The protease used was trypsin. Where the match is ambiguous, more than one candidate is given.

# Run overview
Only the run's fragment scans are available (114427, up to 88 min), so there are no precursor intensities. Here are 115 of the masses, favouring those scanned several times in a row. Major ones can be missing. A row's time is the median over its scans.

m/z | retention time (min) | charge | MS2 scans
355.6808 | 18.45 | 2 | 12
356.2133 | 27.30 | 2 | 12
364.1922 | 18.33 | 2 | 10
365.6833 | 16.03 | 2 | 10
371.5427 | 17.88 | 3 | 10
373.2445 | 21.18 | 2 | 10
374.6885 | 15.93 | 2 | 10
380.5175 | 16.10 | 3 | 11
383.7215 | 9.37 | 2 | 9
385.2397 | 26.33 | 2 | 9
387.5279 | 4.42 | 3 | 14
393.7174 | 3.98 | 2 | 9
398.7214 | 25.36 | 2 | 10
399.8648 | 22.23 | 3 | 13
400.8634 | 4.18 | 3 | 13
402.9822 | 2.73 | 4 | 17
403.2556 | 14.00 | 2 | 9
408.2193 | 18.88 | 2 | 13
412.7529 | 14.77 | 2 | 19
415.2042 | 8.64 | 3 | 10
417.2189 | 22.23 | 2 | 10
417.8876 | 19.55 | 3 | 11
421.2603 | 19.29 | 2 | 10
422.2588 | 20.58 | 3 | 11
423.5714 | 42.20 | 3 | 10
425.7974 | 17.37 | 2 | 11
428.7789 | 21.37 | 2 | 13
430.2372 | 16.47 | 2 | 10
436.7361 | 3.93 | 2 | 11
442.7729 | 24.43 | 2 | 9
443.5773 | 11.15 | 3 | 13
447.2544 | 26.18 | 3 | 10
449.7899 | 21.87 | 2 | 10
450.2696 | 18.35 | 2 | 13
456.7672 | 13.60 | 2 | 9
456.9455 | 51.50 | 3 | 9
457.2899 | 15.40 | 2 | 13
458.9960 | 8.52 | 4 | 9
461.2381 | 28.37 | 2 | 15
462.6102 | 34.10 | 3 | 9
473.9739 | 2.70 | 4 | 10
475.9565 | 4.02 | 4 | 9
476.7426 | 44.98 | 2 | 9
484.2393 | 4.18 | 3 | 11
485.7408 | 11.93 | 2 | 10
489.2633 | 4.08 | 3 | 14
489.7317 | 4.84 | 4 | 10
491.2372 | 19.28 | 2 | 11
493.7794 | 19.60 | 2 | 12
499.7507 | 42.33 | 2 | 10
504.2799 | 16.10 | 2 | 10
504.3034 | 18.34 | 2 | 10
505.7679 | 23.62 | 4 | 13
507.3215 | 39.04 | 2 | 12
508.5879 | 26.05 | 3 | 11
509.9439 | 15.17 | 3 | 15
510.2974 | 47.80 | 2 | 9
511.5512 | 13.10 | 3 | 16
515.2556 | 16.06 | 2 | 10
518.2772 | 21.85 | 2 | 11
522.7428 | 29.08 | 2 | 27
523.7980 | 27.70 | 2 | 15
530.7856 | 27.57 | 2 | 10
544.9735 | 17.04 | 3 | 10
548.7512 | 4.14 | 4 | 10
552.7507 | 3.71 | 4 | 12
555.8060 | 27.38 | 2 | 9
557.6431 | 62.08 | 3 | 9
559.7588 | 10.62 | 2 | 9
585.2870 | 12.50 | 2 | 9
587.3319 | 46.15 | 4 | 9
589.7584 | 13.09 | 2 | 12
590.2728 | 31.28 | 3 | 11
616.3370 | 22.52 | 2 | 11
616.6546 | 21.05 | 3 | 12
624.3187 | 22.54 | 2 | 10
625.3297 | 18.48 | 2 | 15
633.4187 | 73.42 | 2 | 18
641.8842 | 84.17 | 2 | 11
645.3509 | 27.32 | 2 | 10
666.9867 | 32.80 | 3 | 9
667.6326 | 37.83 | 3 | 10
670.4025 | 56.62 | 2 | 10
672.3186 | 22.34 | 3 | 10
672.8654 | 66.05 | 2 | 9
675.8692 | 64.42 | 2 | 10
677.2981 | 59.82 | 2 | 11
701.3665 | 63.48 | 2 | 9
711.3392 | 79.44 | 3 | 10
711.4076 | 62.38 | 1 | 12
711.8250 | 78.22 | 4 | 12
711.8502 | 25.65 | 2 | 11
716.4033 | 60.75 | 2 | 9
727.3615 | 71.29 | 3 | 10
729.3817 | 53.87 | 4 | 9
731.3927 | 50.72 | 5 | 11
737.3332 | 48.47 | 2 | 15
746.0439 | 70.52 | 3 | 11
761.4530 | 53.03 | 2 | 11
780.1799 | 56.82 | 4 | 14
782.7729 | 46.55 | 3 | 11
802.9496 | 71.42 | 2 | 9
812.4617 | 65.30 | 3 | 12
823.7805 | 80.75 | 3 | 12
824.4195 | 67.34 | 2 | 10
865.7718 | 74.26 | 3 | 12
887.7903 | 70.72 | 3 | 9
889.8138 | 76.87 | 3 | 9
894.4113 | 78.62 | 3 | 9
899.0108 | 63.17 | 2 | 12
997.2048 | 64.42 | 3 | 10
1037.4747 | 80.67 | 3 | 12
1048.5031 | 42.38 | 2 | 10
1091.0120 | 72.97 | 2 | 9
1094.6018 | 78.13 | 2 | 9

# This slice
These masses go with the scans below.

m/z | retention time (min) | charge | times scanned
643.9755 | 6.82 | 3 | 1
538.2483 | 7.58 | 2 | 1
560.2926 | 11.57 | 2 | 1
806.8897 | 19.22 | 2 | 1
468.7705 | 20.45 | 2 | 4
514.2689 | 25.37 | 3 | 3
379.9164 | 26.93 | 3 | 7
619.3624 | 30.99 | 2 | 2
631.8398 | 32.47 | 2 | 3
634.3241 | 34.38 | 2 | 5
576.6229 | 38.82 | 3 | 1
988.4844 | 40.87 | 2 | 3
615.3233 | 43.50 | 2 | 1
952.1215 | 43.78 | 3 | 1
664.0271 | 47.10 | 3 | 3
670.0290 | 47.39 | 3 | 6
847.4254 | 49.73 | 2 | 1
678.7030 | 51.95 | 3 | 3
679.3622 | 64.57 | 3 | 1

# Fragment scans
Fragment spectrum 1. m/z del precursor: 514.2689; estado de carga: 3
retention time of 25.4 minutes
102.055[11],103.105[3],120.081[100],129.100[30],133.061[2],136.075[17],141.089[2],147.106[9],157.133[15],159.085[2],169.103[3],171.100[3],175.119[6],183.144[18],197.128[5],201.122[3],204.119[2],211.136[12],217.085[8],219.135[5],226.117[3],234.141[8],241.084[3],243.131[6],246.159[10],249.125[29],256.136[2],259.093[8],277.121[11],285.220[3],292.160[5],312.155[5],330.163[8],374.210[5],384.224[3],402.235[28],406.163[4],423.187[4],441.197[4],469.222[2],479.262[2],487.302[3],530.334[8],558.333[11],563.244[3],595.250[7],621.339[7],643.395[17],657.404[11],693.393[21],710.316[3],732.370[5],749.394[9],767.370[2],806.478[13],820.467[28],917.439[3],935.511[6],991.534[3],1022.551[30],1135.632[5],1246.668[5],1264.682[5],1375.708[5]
Peak annotations: y2 234.141, y4 402.235, y5 530.334, y6 693.393, y7 806.478, y8 935.511, y9 1022.551, y10 1135.632, y11 1264.682, b2 277.121, b3 406.163, y4-H2O 384.224, y11-H2O 1246.668, y12-H2O 1375.708, a2 249.125, internal LS 201.122, internal EE-H2O 241.084, internal EE 259.093, imm(E) 102.055, imm(F) 120.081, imm(Y) 136.075
Sequence: FEELSEIYKPASK [confident]

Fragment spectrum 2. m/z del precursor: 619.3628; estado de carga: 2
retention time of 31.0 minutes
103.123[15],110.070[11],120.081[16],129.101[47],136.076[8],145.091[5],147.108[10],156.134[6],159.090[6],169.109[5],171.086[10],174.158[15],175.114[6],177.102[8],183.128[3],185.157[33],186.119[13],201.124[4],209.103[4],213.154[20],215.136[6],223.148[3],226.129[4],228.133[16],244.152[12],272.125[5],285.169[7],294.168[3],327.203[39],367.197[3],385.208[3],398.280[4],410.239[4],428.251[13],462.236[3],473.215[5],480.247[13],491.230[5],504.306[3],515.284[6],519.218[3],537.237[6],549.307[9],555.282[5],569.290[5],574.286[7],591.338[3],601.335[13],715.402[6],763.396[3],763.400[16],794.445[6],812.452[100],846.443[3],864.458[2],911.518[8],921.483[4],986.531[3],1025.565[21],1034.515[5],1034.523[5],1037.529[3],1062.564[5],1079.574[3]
Peak annotations: y4 428.251, y5 515.284, y7 715.402, y8 812.452, y9 911.518, y10 1025.565, b3 327.203, y1-H2O 129.101, y4-H2O 410.239, y8-H2O 794.445, internal SPS 272.125, internal PSLS 385.208, internal PSLSPS 569.290
Sequence: VINVPSLSPSPK [confident]

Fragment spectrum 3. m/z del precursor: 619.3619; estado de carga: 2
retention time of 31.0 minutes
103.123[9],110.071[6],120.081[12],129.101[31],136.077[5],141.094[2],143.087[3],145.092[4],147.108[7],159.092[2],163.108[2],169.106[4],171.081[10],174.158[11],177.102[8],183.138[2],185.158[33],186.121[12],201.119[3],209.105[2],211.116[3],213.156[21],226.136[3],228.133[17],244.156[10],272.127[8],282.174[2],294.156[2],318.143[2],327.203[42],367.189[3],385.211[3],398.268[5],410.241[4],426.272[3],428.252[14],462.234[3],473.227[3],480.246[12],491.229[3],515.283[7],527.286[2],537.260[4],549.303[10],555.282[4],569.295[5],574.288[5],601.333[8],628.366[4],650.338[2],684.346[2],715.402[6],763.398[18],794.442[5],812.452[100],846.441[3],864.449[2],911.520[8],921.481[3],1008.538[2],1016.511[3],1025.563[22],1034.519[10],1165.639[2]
The same precursor as scan 2 and at about the same time. The peaks in common include that scan's b3, y4, y5, y7, y8, y9 and y10.
Peak annotations: y4 428.252, y5 515.283, y6 628.366, y7 715.402, y8 812.452, y9 911.520, y10 1025.563, b3 327.203, b4 426.272, y1-H2O 129.101, y4-H2O 410.241, y8-H2O 794.442, y10-NH3 1008.538, internal IN 228.133, internal SPS 272.127, internal PSLS 385.211, internal PSLSPS 569.295
Sequence: VINVPSLSPSPK [confident]

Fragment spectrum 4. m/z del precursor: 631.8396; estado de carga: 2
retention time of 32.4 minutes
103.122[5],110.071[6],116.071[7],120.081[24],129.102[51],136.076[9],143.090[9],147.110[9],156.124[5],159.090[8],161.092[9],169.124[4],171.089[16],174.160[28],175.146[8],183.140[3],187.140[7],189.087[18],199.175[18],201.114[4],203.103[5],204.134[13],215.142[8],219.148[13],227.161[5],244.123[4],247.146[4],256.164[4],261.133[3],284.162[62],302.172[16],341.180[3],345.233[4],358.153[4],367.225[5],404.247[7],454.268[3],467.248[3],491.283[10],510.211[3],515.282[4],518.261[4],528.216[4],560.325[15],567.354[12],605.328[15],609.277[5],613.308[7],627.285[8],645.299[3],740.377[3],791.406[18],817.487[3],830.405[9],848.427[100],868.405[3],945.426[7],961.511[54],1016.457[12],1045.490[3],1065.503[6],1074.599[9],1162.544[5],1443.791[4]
Peak annotations: y2 204.134, y4 404.247, y5 491.283, y6 605.328, y7 791.406, y8 848.427, y9 961.511, y10 1074.599, b2 189.087, b3 302.172, y1-H2O 129.102, b3-H2O 284.162, b5-H2O 454.268, a2 161.092, internal GWN 358.153, imm(W) 159.090
Sequence: STIIGWNSTVGK [confident]

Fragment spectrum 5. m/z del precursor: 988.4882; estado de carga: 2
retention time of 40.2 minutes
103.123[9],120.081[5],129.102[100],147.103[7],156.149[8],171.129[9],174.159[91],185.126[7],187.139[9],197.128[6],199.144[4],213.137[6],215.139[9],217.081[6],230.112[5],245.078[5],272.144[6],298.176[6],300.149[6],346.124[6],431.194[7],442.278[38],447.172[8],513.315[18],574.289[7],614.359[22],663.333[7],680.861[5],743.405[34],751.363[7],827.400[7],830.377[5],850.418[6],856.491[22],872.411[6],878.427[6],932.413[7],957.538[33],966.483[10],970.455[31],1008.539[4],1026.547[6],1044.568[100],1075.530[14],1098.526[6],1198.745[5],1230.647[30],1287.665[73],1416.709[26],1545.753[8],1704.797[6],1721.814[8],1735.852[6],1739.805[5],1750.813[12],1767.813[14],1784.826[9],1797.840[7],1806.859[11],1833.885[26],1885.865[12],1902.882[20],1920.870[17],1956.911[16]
Peak annotations: y4 442.278, y5 513.315, y6 614.359, y7 743.405, y8 856.491, y9 957.538, y10 1044.568, y11 1230.647, y12 1287.665, y13 1416.709, y14 1545.753, b2 215.139, y10-H2O 1026.547, y16-H2O++ 872.411, b2-H2O 197.128, b3-H2O 298.176, internal TD 217.081, internal DE 245.078, internal TDE 346.124, internal TTDE 447.172
Sequence: ITTDEEGWSTLETAPAVR [confident]

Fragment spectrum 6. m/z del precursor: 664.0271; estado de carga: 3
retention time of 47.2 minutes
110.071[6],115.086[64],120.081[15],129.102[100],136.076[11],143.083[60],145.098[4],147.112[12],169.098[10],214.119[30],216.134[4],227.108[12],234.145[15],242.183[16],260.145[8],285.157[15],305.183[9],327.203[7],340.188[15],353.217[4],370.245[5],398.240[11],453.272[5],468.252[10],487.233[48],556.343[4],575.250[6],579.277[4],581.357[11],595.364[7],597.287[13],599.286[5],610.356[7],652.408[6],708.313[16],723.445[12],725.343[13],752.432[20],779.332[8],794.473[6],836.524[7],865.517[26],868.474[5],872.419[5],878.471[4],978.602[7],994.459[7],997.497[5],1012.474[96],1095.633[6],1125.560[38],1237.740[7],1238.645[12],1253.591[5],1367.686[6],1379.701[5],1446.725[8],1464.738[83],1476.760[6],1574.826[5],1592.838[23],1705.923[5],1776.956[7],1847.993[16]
Peak annotations: y1 147.112, y2 234.145, y3 305.183, y4 468.252, y5 597.287, y6 725.343, y7 872.419, y9 1012.474, y10 1125.560, y11 1238.645, y12 1367.686, y13 1464.738, y14 1592.838, y15 1705.923, y16 1776.956, y17 1847.993, b2 143.083, b3 214.119, b4 285.157, b5 398.240, b8 752.432, b9 865.517, b10 978.602, y1-H2O 129.102, y2-H2O 216.134, y5-H2O 579.277, y6-NH3 708.313, y9-H2O 994.459, y13-H2O 1446.725, y14-H2O 1574.826, a2 115.086, a5 370.245, internal AAAL 327.203, internal PEL 340.188, internal PELL 453.272, imm(F) 120.081, imm(Y) 136.076
Sequence: AAAALKPELLGT(-18.01)FQEYASK [fairly confident]

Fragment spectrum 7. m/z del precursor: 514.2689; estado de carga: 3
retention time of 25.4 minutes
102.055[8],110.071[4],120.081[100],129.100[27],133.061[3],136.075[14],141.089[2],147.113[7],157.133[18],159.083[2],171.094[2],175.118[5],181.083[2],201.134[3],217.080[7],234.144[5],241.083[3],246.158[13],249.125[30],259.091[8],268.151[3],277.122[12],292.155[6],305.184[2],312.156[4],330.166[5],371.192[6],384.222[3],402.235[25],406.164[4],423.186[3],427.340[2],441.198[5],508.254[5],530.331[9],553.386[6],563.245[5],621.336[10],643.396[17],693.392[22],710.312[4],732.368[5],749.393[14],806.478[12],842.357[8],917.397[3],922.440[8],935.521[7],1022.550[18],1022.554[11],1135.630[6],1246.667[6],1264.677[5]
Same precursor as scan 1 and at about the same time. Recurring here: scan 1's y4, y5, y6, y7, y8, y9, y10 and y11.
Peak annotations: y1 147.113, y2 234.144, y3 305.184, y4 402.235, y5 530.331, y6 693.392, y7 806.478, y8 935.521, y9 1022.550, y10 1135.630, y11 1264.677, b2 277.122, b3 406.164, y4-H2O 384.222, y11-H2O 1246.667, a2 249.125, internal EE-H2O 241.083, internal EE 259.091, internal ELS-H2O 312.156, internal ELS 330.166, imm(E) 102.055, imm(F) 120.081, imm(Y) 136.075
Sequence: FEELSEIYKPASK [confident]

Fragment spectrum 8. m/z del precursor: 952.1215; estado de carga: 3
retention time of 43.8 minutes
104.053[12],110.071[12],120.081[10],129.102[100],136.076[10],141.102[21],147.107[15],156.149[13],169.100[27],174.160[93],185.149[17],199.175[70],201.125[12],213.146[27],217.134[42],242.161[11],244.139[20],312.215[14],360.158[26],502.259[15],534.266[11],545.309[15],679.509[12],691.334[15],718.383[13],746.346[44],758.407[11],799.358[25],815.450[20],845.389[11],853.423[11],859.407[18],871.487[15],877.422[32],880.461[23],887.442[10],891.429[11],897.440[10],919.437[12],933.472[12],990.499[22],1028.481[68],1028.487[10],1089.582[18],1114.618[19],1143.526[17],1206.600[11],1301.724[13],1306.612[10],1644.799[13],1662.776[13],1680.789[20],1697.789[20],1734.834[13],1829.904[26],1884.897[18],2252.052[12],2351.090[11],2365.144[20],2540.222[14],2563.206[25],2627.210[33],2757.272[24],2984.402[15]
Peak annotations: y4 534.266, y6 746.346, y9 1028.481, y10 1143.526, y15 1644.799, y16++ 891.429, y21 2365.144, y23 2627.210, y1-H2O 129.102, y23-CH4SO 2563.206, imm(M) 104.053, imm(H) 110.071, imm(F) 120.081
Sequence: LIDM(+15.99)DQIQVHPTGFVDPANPDSNWK via the M+1 peak [fairly confident]

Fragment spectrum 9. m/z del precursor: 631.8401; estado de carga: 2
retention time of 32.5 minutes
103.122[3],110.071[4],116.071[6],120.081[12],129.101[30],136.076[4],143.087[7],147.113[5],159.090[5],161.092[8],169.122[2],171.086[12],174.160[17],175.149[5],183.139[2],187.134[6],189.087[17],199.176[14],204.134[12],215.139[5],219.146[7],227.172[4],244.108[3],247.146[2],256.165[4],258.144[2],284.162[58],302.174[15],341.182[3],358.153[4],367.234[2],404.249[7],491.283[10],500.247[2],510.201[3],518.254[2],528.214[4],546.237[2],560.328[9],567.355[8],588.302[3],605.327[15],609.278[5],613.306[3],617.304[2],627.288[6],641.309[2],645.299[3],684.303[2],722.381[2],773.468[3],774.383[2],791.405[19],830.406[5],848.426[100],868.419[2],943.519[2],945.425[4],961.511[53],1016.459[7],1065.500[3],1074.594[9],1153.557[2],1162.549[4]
The same precursor as scan 4 and at about the same time. Shared peaks include scan 4's y2, y4, y5, y6, y7, y8, y9 and y10.
Peak annotations: y1 147.113, y2 204.134, y4 404.249, y5 491.283, y6 605.327, y7 791.405, y8 848.426, y9 961.511, y10 1074.594, b2 189.087, b3 302.174, y1-H2O 129.101, y6-NH3 588.302, y7-NH3 774.383, b3-H2O 284.162, a2 161.092, internal TI 215.139, internal GW 244.108, internal TVG 258.144, internal GWN 358.153, imm(W) 159.090
Sequence: STIIGWNSTVGK [confident]

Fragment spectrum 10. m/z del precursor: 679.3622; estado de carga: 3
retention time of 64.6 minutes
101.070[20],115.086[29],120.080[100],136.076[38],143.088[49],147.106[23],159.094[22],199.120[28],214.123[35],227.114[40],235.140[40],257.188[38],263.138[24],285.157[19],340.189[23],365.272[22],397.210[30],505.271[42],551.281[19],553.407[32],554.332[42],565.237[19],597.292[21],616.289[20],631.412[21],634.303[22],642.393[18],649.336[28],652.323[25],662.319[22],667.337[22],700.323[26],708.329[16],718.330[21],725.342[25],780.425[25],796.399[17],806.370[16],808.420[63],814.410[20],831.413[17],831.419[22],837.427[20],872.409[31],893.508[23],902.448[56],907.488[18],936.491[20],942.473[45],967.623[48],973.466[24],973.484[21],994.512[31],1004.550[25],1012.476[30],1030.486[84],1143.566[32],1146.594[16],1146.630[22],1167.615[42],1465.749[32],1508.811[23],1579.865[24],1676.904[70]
Compared with scan 6, this peptide measures about 46.01 Da heavier. Shared peaks include scan 6's b4, y5, y6 and y7.
Peak annotations: y5 597.292, y6 725.342, y7 872.409, y8 973.466, y9 1030.486, y10 1143.566, b4 285.157, b6 554.332, b8 780.425, b9 893.508, y6-NH3 708.329, y9-H2O 1012.476, y13-NH3 1465.749, b12-H2O 1146.630, b18-H2O++ 936.491, a2 115.086, internal PEL 340.189, imm(Q) 101.070, imm(F) 120.080, imm(Y) 136.076
Sequence: AAAALK(+27.99)PELLGTFQEYASK [fairly confident]

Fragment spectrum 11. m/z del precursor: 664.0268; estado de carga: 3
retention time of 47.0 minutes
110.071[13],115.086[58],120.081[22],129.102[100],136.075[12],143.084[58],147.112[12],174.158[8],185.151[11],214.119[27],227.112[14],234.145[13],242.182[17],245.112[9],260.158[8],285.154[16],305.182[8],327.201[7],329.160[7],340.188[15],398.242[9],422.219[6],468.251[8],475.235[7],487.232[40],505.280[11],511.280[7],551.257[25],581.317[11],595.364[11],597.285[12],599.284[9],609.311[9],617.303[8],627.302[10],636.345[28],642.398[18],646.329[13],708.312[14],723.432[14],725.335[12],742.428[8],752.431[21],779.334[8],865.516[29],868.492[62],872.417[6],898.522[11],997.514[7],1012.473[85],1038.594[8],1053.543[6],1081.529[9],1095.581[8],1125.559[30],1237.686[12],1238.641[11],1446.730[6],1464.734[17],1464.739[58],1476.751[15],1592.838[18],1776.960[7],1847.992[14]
Same precursor as scan 6 and at about the same time. The peaks in common include that scan's y7, y9, y10, y11, y13, y14, y16 and y17.
Peak annotations: y1 147.112, y2 234.145, y3 305.182, y4 468.251, y5 597.285, y7 872.417, y9 1012.473, y10 1125.559, y11 1238.641, y13 1464.739, y14 1592.838, y16 1776.960, y17 1847.992, b2 143.084, b3 214.119, b4 285.154, b5 398.242, b8 752.431, b9 865.516, y1-H2O 129.102, y13-H2O 1446.730, a2 115.086, internal AAAL 327.201, internal PEL 340.188, imm(F) 120.081, imm(Y) 136.075
Sequence: AAAALKPELLGT(-18.01)FQEYASK [fairly confident]

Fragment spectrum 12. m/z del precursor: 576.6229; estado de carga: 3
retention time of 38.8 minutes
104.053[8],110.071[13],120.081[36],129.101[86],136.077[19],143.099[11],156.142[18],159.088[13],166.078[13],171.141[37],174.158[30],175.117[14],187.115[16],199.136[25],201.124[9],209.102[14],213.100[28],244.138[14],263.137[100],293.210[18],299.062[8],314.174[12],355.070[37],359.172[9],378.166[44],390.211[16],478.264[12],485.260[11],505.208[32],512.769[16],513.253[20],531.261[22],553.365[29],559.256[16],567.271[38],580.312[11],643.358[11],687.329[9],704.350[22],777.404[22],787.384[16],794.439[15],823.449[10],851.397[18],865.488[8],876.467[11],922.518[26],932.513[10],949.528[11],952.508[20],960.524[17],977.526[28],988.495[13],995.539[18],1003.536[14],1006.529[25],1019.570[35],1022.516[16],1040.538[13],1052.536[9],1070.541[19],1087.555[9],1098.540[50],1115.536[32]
Peak annotations: y1 175.117, y4 390.211, y6 704.350, y7 851.397, b2 209.102, b5 567.271, b7 777.404, b8 876.467, y5-NH3 559.256, y6-NH3 687.329, y7-CH4SO 787.384, imm(M) 104.053, imm(H) 110.071, imm(F) 120.081
Sequence: AHPNFPIVM(+15.99)QWTGGR via the M+1 peak [confident]

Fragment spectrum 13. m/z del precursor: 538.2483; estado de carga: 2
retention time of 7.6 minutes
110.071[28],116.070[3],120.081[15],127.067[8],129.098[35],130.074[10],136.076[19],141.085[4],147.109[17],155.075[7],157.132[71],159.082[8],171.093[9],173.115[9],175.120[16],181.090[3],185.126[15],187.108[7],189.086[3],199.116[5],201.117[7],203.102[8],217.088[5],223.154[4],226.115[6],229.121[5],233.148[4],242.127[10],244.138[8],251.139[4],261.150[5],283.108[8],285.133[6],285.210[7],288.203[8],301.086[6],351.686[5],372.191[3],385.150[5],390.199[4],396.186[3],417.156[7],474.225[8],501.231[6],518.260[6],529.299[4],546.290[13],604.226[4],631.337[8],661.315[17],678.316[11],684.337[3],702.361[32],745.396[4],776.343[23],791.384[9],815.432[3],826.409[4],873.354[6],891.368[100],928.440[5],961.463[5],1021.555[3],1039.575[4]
Peak annotations: y1 175.120, y2 288.203, y4 546.290, y5 661.315, y6 776.343, y7 891.368, b2 185.126, y7-H2O 873.354, a2 157.132
Sequence: AIDDDEEIR [confident]

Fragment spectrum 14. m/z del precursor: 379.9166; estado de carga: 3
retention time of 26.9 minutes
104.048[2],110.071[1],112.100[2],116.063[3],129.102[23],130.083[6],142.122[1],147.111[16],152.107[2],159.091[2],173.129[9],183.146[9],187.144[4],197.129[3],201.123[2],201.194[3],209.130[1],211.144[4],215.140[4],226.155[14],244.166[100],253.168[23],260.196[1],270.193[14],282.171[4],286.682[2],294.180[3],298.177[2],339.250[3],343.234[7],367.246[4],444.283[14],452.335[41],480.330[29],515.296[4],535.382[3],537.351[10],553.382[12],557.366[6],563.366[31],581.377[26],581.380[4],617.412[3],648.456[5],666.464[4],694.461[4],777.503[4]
Peak annotations: y1 147.111, y2 244.166, y3 343.234, y4 444.283, y5 557.366, b2 270.193, b3 367.246, b4 480.330, b5 581.377, b6 694.461, y1-H2O 129.102, y2-H2O 226.155, b2-NH3 253.168, b5-H2O 563.366, b7-H2O 777.503, a3 339.250, a4 452.335, a5 553.382, a6 666.464, internal TV-CO 173.129, internal LT-CO 187.144, internal VP 197.129, internal TV 201.123, internal PL 211.144, internal LT 215.140, internal TVP 298.177
Sequence: LRPLTLTVPK [fairly confident]

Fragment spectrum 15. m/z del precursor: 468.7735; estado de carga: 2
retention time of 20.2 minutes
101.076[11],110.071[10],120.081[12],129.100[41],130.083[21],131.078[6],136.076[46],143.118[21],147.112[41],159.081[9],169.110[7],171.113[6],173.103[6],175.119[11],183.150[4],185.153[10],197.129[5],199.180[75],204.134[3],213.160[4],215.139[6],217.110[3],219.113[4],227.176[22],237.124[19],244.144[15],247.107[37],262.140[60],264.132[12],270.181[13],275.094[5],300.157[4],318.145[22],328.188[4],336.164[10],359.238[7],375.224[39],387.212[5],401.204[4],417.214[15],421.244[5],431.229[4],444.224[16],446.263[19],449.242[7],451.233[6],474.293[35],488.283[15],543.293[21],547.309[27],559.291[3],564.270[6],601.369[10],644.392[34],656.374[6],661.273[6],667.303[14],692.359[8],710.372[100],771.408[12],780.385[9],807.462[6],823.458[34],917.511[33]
Peak annotations: y1 147.112, y2 262.140, y3 375.224, y4 446.263, y5 547.309, y6 710.372, y7 823.458, b2 227.176, y6-H2O 692.359, a2 199.180, internal ALD 300.157, internal TALD 401.204, internal LYTA 449.242, imm(Y) 136.076
Sequence: ILYTALDK [confident]

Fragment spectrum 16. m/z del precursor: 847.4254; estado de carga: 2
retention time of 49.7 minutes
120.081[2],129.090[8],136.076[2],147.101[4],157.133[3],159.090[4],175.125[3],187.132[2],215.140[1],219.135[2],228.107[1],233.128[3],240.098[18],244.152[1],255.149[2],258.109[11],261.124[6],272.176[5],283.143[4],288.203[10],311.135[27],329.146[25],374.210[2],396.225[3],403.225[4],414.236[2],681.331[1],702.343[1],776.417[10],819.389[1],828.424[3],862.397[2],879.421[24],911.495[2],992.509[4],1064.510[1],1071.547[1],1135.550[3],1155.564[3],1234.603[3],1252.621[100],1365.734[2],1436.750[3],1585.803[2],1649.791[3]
Peak annotations: y2 288.203, y3 403.225, y5 681.331, y7 879.421, y8 992.509, y9 1155.564, y10 1252.621, y12 1436.750, b2 258.109, b3 329.146, b6 702.343, y7-NH3 862.397, y10-H2O 1234.603, b2-H2O 240.098, b3-H2O 311.135, internal PY-CO 233.128, internal PY 261.124, internal IPY 374.210, imm(Y) 136.076
Sequence: EQAIPYIPTYDDLR [confident]

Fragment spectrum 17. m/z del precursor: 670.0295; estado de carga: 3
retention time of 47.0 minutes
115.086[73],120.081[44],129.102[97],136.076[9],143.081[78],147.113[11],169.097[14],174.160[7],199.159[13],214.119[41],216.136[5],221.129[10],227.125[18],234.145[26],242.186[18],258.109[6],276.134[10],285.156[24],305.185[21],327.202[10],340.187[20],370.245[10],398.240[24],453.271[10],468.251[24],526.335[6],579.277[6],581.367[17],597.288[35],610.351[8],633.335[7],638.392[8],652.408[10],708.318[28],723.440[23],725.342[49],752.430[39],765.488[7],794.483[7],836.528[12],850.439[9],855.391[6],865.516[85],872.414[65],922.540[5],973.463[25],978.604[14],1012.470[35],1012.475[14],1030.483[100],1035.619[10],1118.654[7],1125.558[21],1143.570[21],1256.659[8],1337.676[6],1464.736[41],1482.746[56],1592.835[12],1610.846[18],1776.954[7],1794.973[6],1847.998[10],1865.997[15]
Compared with scan 6, the neutral mass is about 18.01 Da heavier. The peaks in common include that scan's b10, y1, y2, y3, y4, y5, y6 and y7. Moved by the same mass: scan 6's y9 to 1030.483, y10 to 1143.570, y11 to 1256.659, y13 to 1482.746, y14 to 1610.846.
Peak annotations: y1 147.113, y2 234.145, y3 305.185, y4 468.251, y5 597.288, y6 725.342, y7 872.414, y8 973.463, y9 1030.483, y10 1143.570, y11 1256.659, y13 1482.746, y14 1610.846, y16 1794.973, y17 1865.997, b2 143.081, b3 214.119, b4 285.156, b5 398.240, b6 526.335, b8 752.430, b9 865.516, b10 978.604, b11 1035.619, y1-H2O 129.102, y2-H2O 216.136, y5-H2O 579.277, y6-NH3 708.318, y7-NH3 855.391, y9-H2O 1012.475, y10-H2O 1125.558, y13-H2O 1464.736, y14-H2O 1592.835, y16-H2O 1776.954, y17-H2O 1847.998, b12-H2O 1118.654, a2 115.086, a5 370.245, internal LK 242.186, internal QE 258.109, internal FQ 276.134, internal AAAL 327.202, internal PEL 340.187, internal PELL 453.271, imm(F) 120.081, imm(Y) 136.076
Sequence: AAAALKPELLGTFQEYASK [confident]

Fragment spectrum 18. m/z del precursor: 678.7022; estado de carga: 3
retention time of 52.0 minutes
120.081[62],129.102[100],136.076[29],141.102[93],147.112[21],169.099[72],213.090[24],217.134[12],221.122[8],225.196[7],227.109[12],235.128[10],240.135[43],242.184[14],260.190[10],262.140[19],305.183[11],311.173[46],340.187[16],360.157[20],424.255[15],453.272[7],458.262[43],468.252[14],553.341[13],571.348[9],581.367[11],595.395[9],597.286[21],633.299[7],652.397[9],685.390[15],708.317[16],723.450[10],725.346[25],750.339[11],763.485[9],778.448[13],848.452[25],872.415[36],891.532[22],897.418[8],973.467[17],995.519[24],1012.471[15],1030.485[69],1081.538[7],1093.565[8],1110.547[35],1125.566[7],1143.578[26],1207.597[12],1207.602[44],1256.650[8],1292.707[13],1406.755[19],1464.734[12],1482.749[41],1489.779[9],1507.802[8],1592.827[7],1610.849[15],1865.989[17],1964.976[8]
Compared with scan 17, the neutral mass is about 26.02 Da heavier. Recurring here: scan 17's y7, y8, y9, y10, y11, y13, y14 and y17. Moved by the same mass: scan 17's b2 to 169.099, b3 to 240.135, b4 to 311.173, b5 to 424.255, b8 to 778.448.
Peak annotations: y1 147.112, y3 305.183, y4 468.252, y5 597.286, y6 725.346, y7 872.415, y8 973.467, y9 1030.485, y10 1143.578, y11 1256.650, y13 1482.749, y14 1610.849, y17 1865.989, b2 169.099, b3 240.135, b4 311.173, b5 424.255, b8 778.448, b9 891.532, y1-H2O 129.102, y6-NH3 708.317, y9-H2O 1012.471, y10-H2O 1125.566, y13-H2O 1464.734, y14-H2O 1592.827, a2 141.102, internal PEL 340.187, internal PELL 453.272, imm(F) 120.081, imm(Y) 136.076
Sequence: (+26.02)-AAAALKPELLGTFQEYASK [fairly confident]

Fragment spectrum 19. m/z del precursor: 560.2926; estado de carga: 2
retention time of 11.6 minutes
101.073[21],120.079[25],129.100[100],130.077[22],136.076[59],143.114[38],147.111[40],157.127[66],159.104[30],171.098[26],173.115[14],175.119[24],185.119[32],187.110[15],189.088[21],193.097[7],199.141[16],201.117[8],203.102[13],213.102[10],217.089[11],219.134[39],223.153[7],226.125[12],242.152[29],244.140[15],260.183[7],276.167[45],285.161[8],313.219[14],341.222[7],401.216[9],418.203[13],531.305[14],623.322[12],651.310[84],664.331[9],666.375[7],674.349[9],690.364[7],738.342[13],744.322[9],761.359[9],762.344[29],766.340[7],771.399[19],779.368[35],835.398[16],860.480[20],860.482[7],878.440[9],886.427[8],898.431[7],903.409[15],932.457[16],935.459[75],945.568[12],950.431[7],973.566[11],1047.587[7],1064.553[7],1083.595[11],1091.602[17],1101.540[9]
Peak annotations: y1 175.119, y2 276.167, y5 651.310, y6 779.368, y7 878.440, y8 935.459, b3 242.152, b4 341.222, y6-H2O 761.359, y6-NH3 762.344, imm(Y) 136.076
Sequence: AIGVQPYDTR [confident]

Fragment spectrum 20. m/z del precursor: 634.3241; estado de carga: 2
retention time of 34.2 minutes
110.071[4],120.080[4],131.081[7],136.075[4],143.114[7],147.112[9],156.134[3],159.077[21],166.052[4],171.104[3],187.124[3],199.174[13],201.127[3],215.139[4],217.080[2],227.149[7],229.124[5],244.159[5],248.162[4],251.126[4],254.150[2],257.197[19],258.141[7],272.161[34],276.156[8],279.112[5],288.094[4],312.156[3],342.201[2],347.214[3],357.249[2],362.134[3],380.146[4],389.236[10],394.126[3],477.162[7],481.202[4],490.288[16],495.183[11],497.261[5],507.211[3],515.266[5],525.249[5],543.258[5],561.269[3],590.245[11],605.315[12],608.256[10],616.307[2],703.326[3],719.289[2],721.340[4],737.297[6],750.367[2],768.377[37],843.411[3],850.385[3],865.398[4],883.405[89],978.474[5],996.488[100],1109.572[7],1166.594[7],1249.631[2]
Peak annotations: y1 147.112, y2 276.156, y3 389.236, y4 490.288, y5 605.315, y6 768.377, y7 883.405, y8 996.488, y9 1109.572, y10 1166.594, b2 159.077, b3 272.161, y6-H2O 750.367, y7-H2O 865.398, y8-H2O 978.474, b3-H2O 254.150, a2 131.081, internal TL 215.139, internal DT 217.080, internal IID 342.201, internal YDT-H2O 362.134, internal YDT 380.146, internal DYD 394.126, internal IDYD 507.211, imm(Y) 136.075
Sequence: TGIIDYDTLEK [confident]

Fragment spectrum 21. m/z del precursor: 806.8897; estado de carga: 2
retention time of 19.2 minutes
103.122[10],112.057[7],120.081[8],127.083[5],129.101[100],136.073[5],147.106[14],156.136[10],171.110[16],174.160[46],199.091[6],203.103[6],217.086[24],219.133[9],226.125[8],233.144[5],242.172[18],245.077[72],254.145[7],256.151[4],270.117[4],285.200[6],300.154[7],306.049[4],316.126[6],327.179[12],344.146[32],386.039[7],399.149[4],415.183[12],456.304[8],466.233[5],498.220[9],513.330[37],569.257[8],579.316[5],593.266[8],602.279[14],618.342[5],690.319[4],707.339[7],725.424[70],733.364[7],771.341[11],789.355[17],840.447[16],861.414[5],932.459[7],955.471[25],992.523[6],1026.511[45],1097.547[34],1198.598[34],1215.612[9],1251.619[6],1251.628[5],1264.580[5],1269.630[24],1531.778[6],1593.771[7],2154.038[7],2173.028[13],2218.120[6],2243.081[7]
Peak annotations: y7 725.424, y8 840.447, y9 955.471, y10 1026.511, y11 1097.547, y12 1198.598, y13 1269.630, b2 245.077, b3 344.146, b4 415.183, y1-H2O 129.101, y13-H2O 1251.619, b5-H2O 498.220, b6-H2O 569.257, a2 217.086, internal EVA 300.154, internal ADDP 399.149, internal PDGPV 466.233, internal PDGPVI 579.316
Sequence: DEVATAADDPDGPVIK [confident]

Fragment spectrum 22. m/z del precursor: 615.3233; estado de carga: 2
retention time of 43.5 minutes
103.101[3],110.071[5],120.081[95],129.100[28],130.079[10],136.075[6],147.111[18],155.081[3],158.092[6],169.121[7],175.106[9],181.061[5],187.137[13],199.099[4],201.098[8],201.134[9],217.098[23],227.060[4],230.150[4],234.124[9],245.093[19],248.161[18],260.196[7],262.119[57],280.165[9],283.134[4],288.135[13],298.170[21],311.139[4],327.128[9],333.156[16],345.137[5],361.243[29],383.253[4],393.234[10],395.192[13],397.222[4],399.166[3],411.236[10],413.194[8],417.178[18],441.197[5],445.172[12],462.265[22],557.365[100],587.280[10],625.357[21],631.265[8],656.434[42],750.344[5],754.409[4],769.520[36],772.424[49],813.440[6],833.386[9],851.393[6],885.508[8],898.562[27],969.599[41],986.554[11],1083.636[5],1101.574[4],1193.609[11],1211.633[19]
Peak annotations: y1 147.111, y2 248.161, y3 361.243, y5 625.357, y6 772.424, y7 885.508, y8 986.554, y9 1101.574, b3 345.137, y2-H2O 230.150, y6-H2O 754.409, b3-H2O 327.128, b4-NH3 441.197, b5-H2O 587.280, b6-H2O 750.344, b7-H2O 851.393, imm(F) 120.081, imm(Y) 136.075
Sequence: QDTIFYTLTK [confident]

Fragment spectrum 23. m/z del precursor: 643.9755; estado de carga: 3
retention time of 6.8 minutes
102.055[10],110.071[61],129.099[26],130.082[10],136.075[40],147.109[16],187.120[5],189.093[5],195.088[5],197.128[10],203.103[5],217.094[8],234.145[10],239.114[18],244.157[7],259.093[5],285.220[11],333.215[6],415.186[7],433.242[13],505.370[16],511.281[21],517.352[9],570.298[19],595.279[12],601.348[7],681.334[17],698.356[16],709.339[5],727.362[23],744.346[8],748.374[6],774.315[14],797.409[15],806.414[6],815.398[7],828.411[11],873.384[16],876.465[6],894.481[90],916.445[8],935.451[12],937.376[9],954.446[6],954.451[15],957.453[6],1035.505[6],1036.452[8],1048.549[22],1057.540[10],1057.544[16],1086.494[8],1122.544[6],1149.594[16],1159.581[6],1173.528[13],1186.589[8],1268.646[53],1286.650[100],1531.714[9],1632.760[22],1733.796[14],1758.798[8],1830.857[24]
Peak annotations: y5 433.242, y6 570.298, y7 698.356, y9 894.481, y10 1057.544, y11 1186.589, y14 1531.714, y15 1632.760, y16 1733.796, y17 1830.857, b2 197.128, b7 744.346, b8 873.384, b9 1036.452, y7-NH3 681.334, y9-H2O 876.465, internal PTTD 415.186, imm(E) 102.055, imm(H) 110.071, imm(Y) 136.075
Sequence: VPTTDTEEYPVQHGSAAK [confident]

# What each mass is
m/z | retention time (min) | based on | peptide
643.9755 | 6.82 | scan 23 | VPTTDTEEYPVQHGSAAK
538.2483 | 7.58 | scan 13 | AIDDDEEIR
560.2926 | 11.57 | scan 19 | AIGVQPYDTR
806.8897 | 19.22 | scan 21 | DEVATAADDPDGPVIK
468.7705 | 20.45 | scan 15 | ILYTALDK
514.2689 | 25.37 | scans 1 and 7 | FEELSEIYKPASK
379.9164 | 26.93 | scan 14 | LRPLTLTVPK
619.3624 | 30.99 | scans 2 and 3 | VINVPSLSPSPK
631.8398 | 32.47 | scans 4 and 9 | STIIGWNSTVGK
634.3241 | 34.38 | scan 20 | TGIIDYDTLEK
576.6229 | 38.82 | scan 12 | AHPNFPIVM(+15.99)QWTGGR via the M+1 peak
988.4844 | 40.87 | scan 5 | ITTDEEGWSTLETAPAVR
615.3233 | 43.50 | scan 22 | QDTIFYTLTK
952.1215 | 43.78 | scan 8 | LIDM(+15.99)DQIQVHPTGFVDPANPDSNWK via the M+1 peak
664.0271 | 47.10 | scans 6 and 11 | AAAALKPELLGT(-18.01)FQEYASK
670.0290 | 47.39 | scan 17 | AAAALKPELLGTFQEYASK
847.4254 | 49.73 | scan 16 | EQAIPYIPTYDDLR
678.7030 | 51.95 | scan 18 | (+26.02)-AAAALKPELLGTFQEYASK
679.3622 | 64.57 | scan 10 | AAAALK(+27.99)PELLGTFQEYASK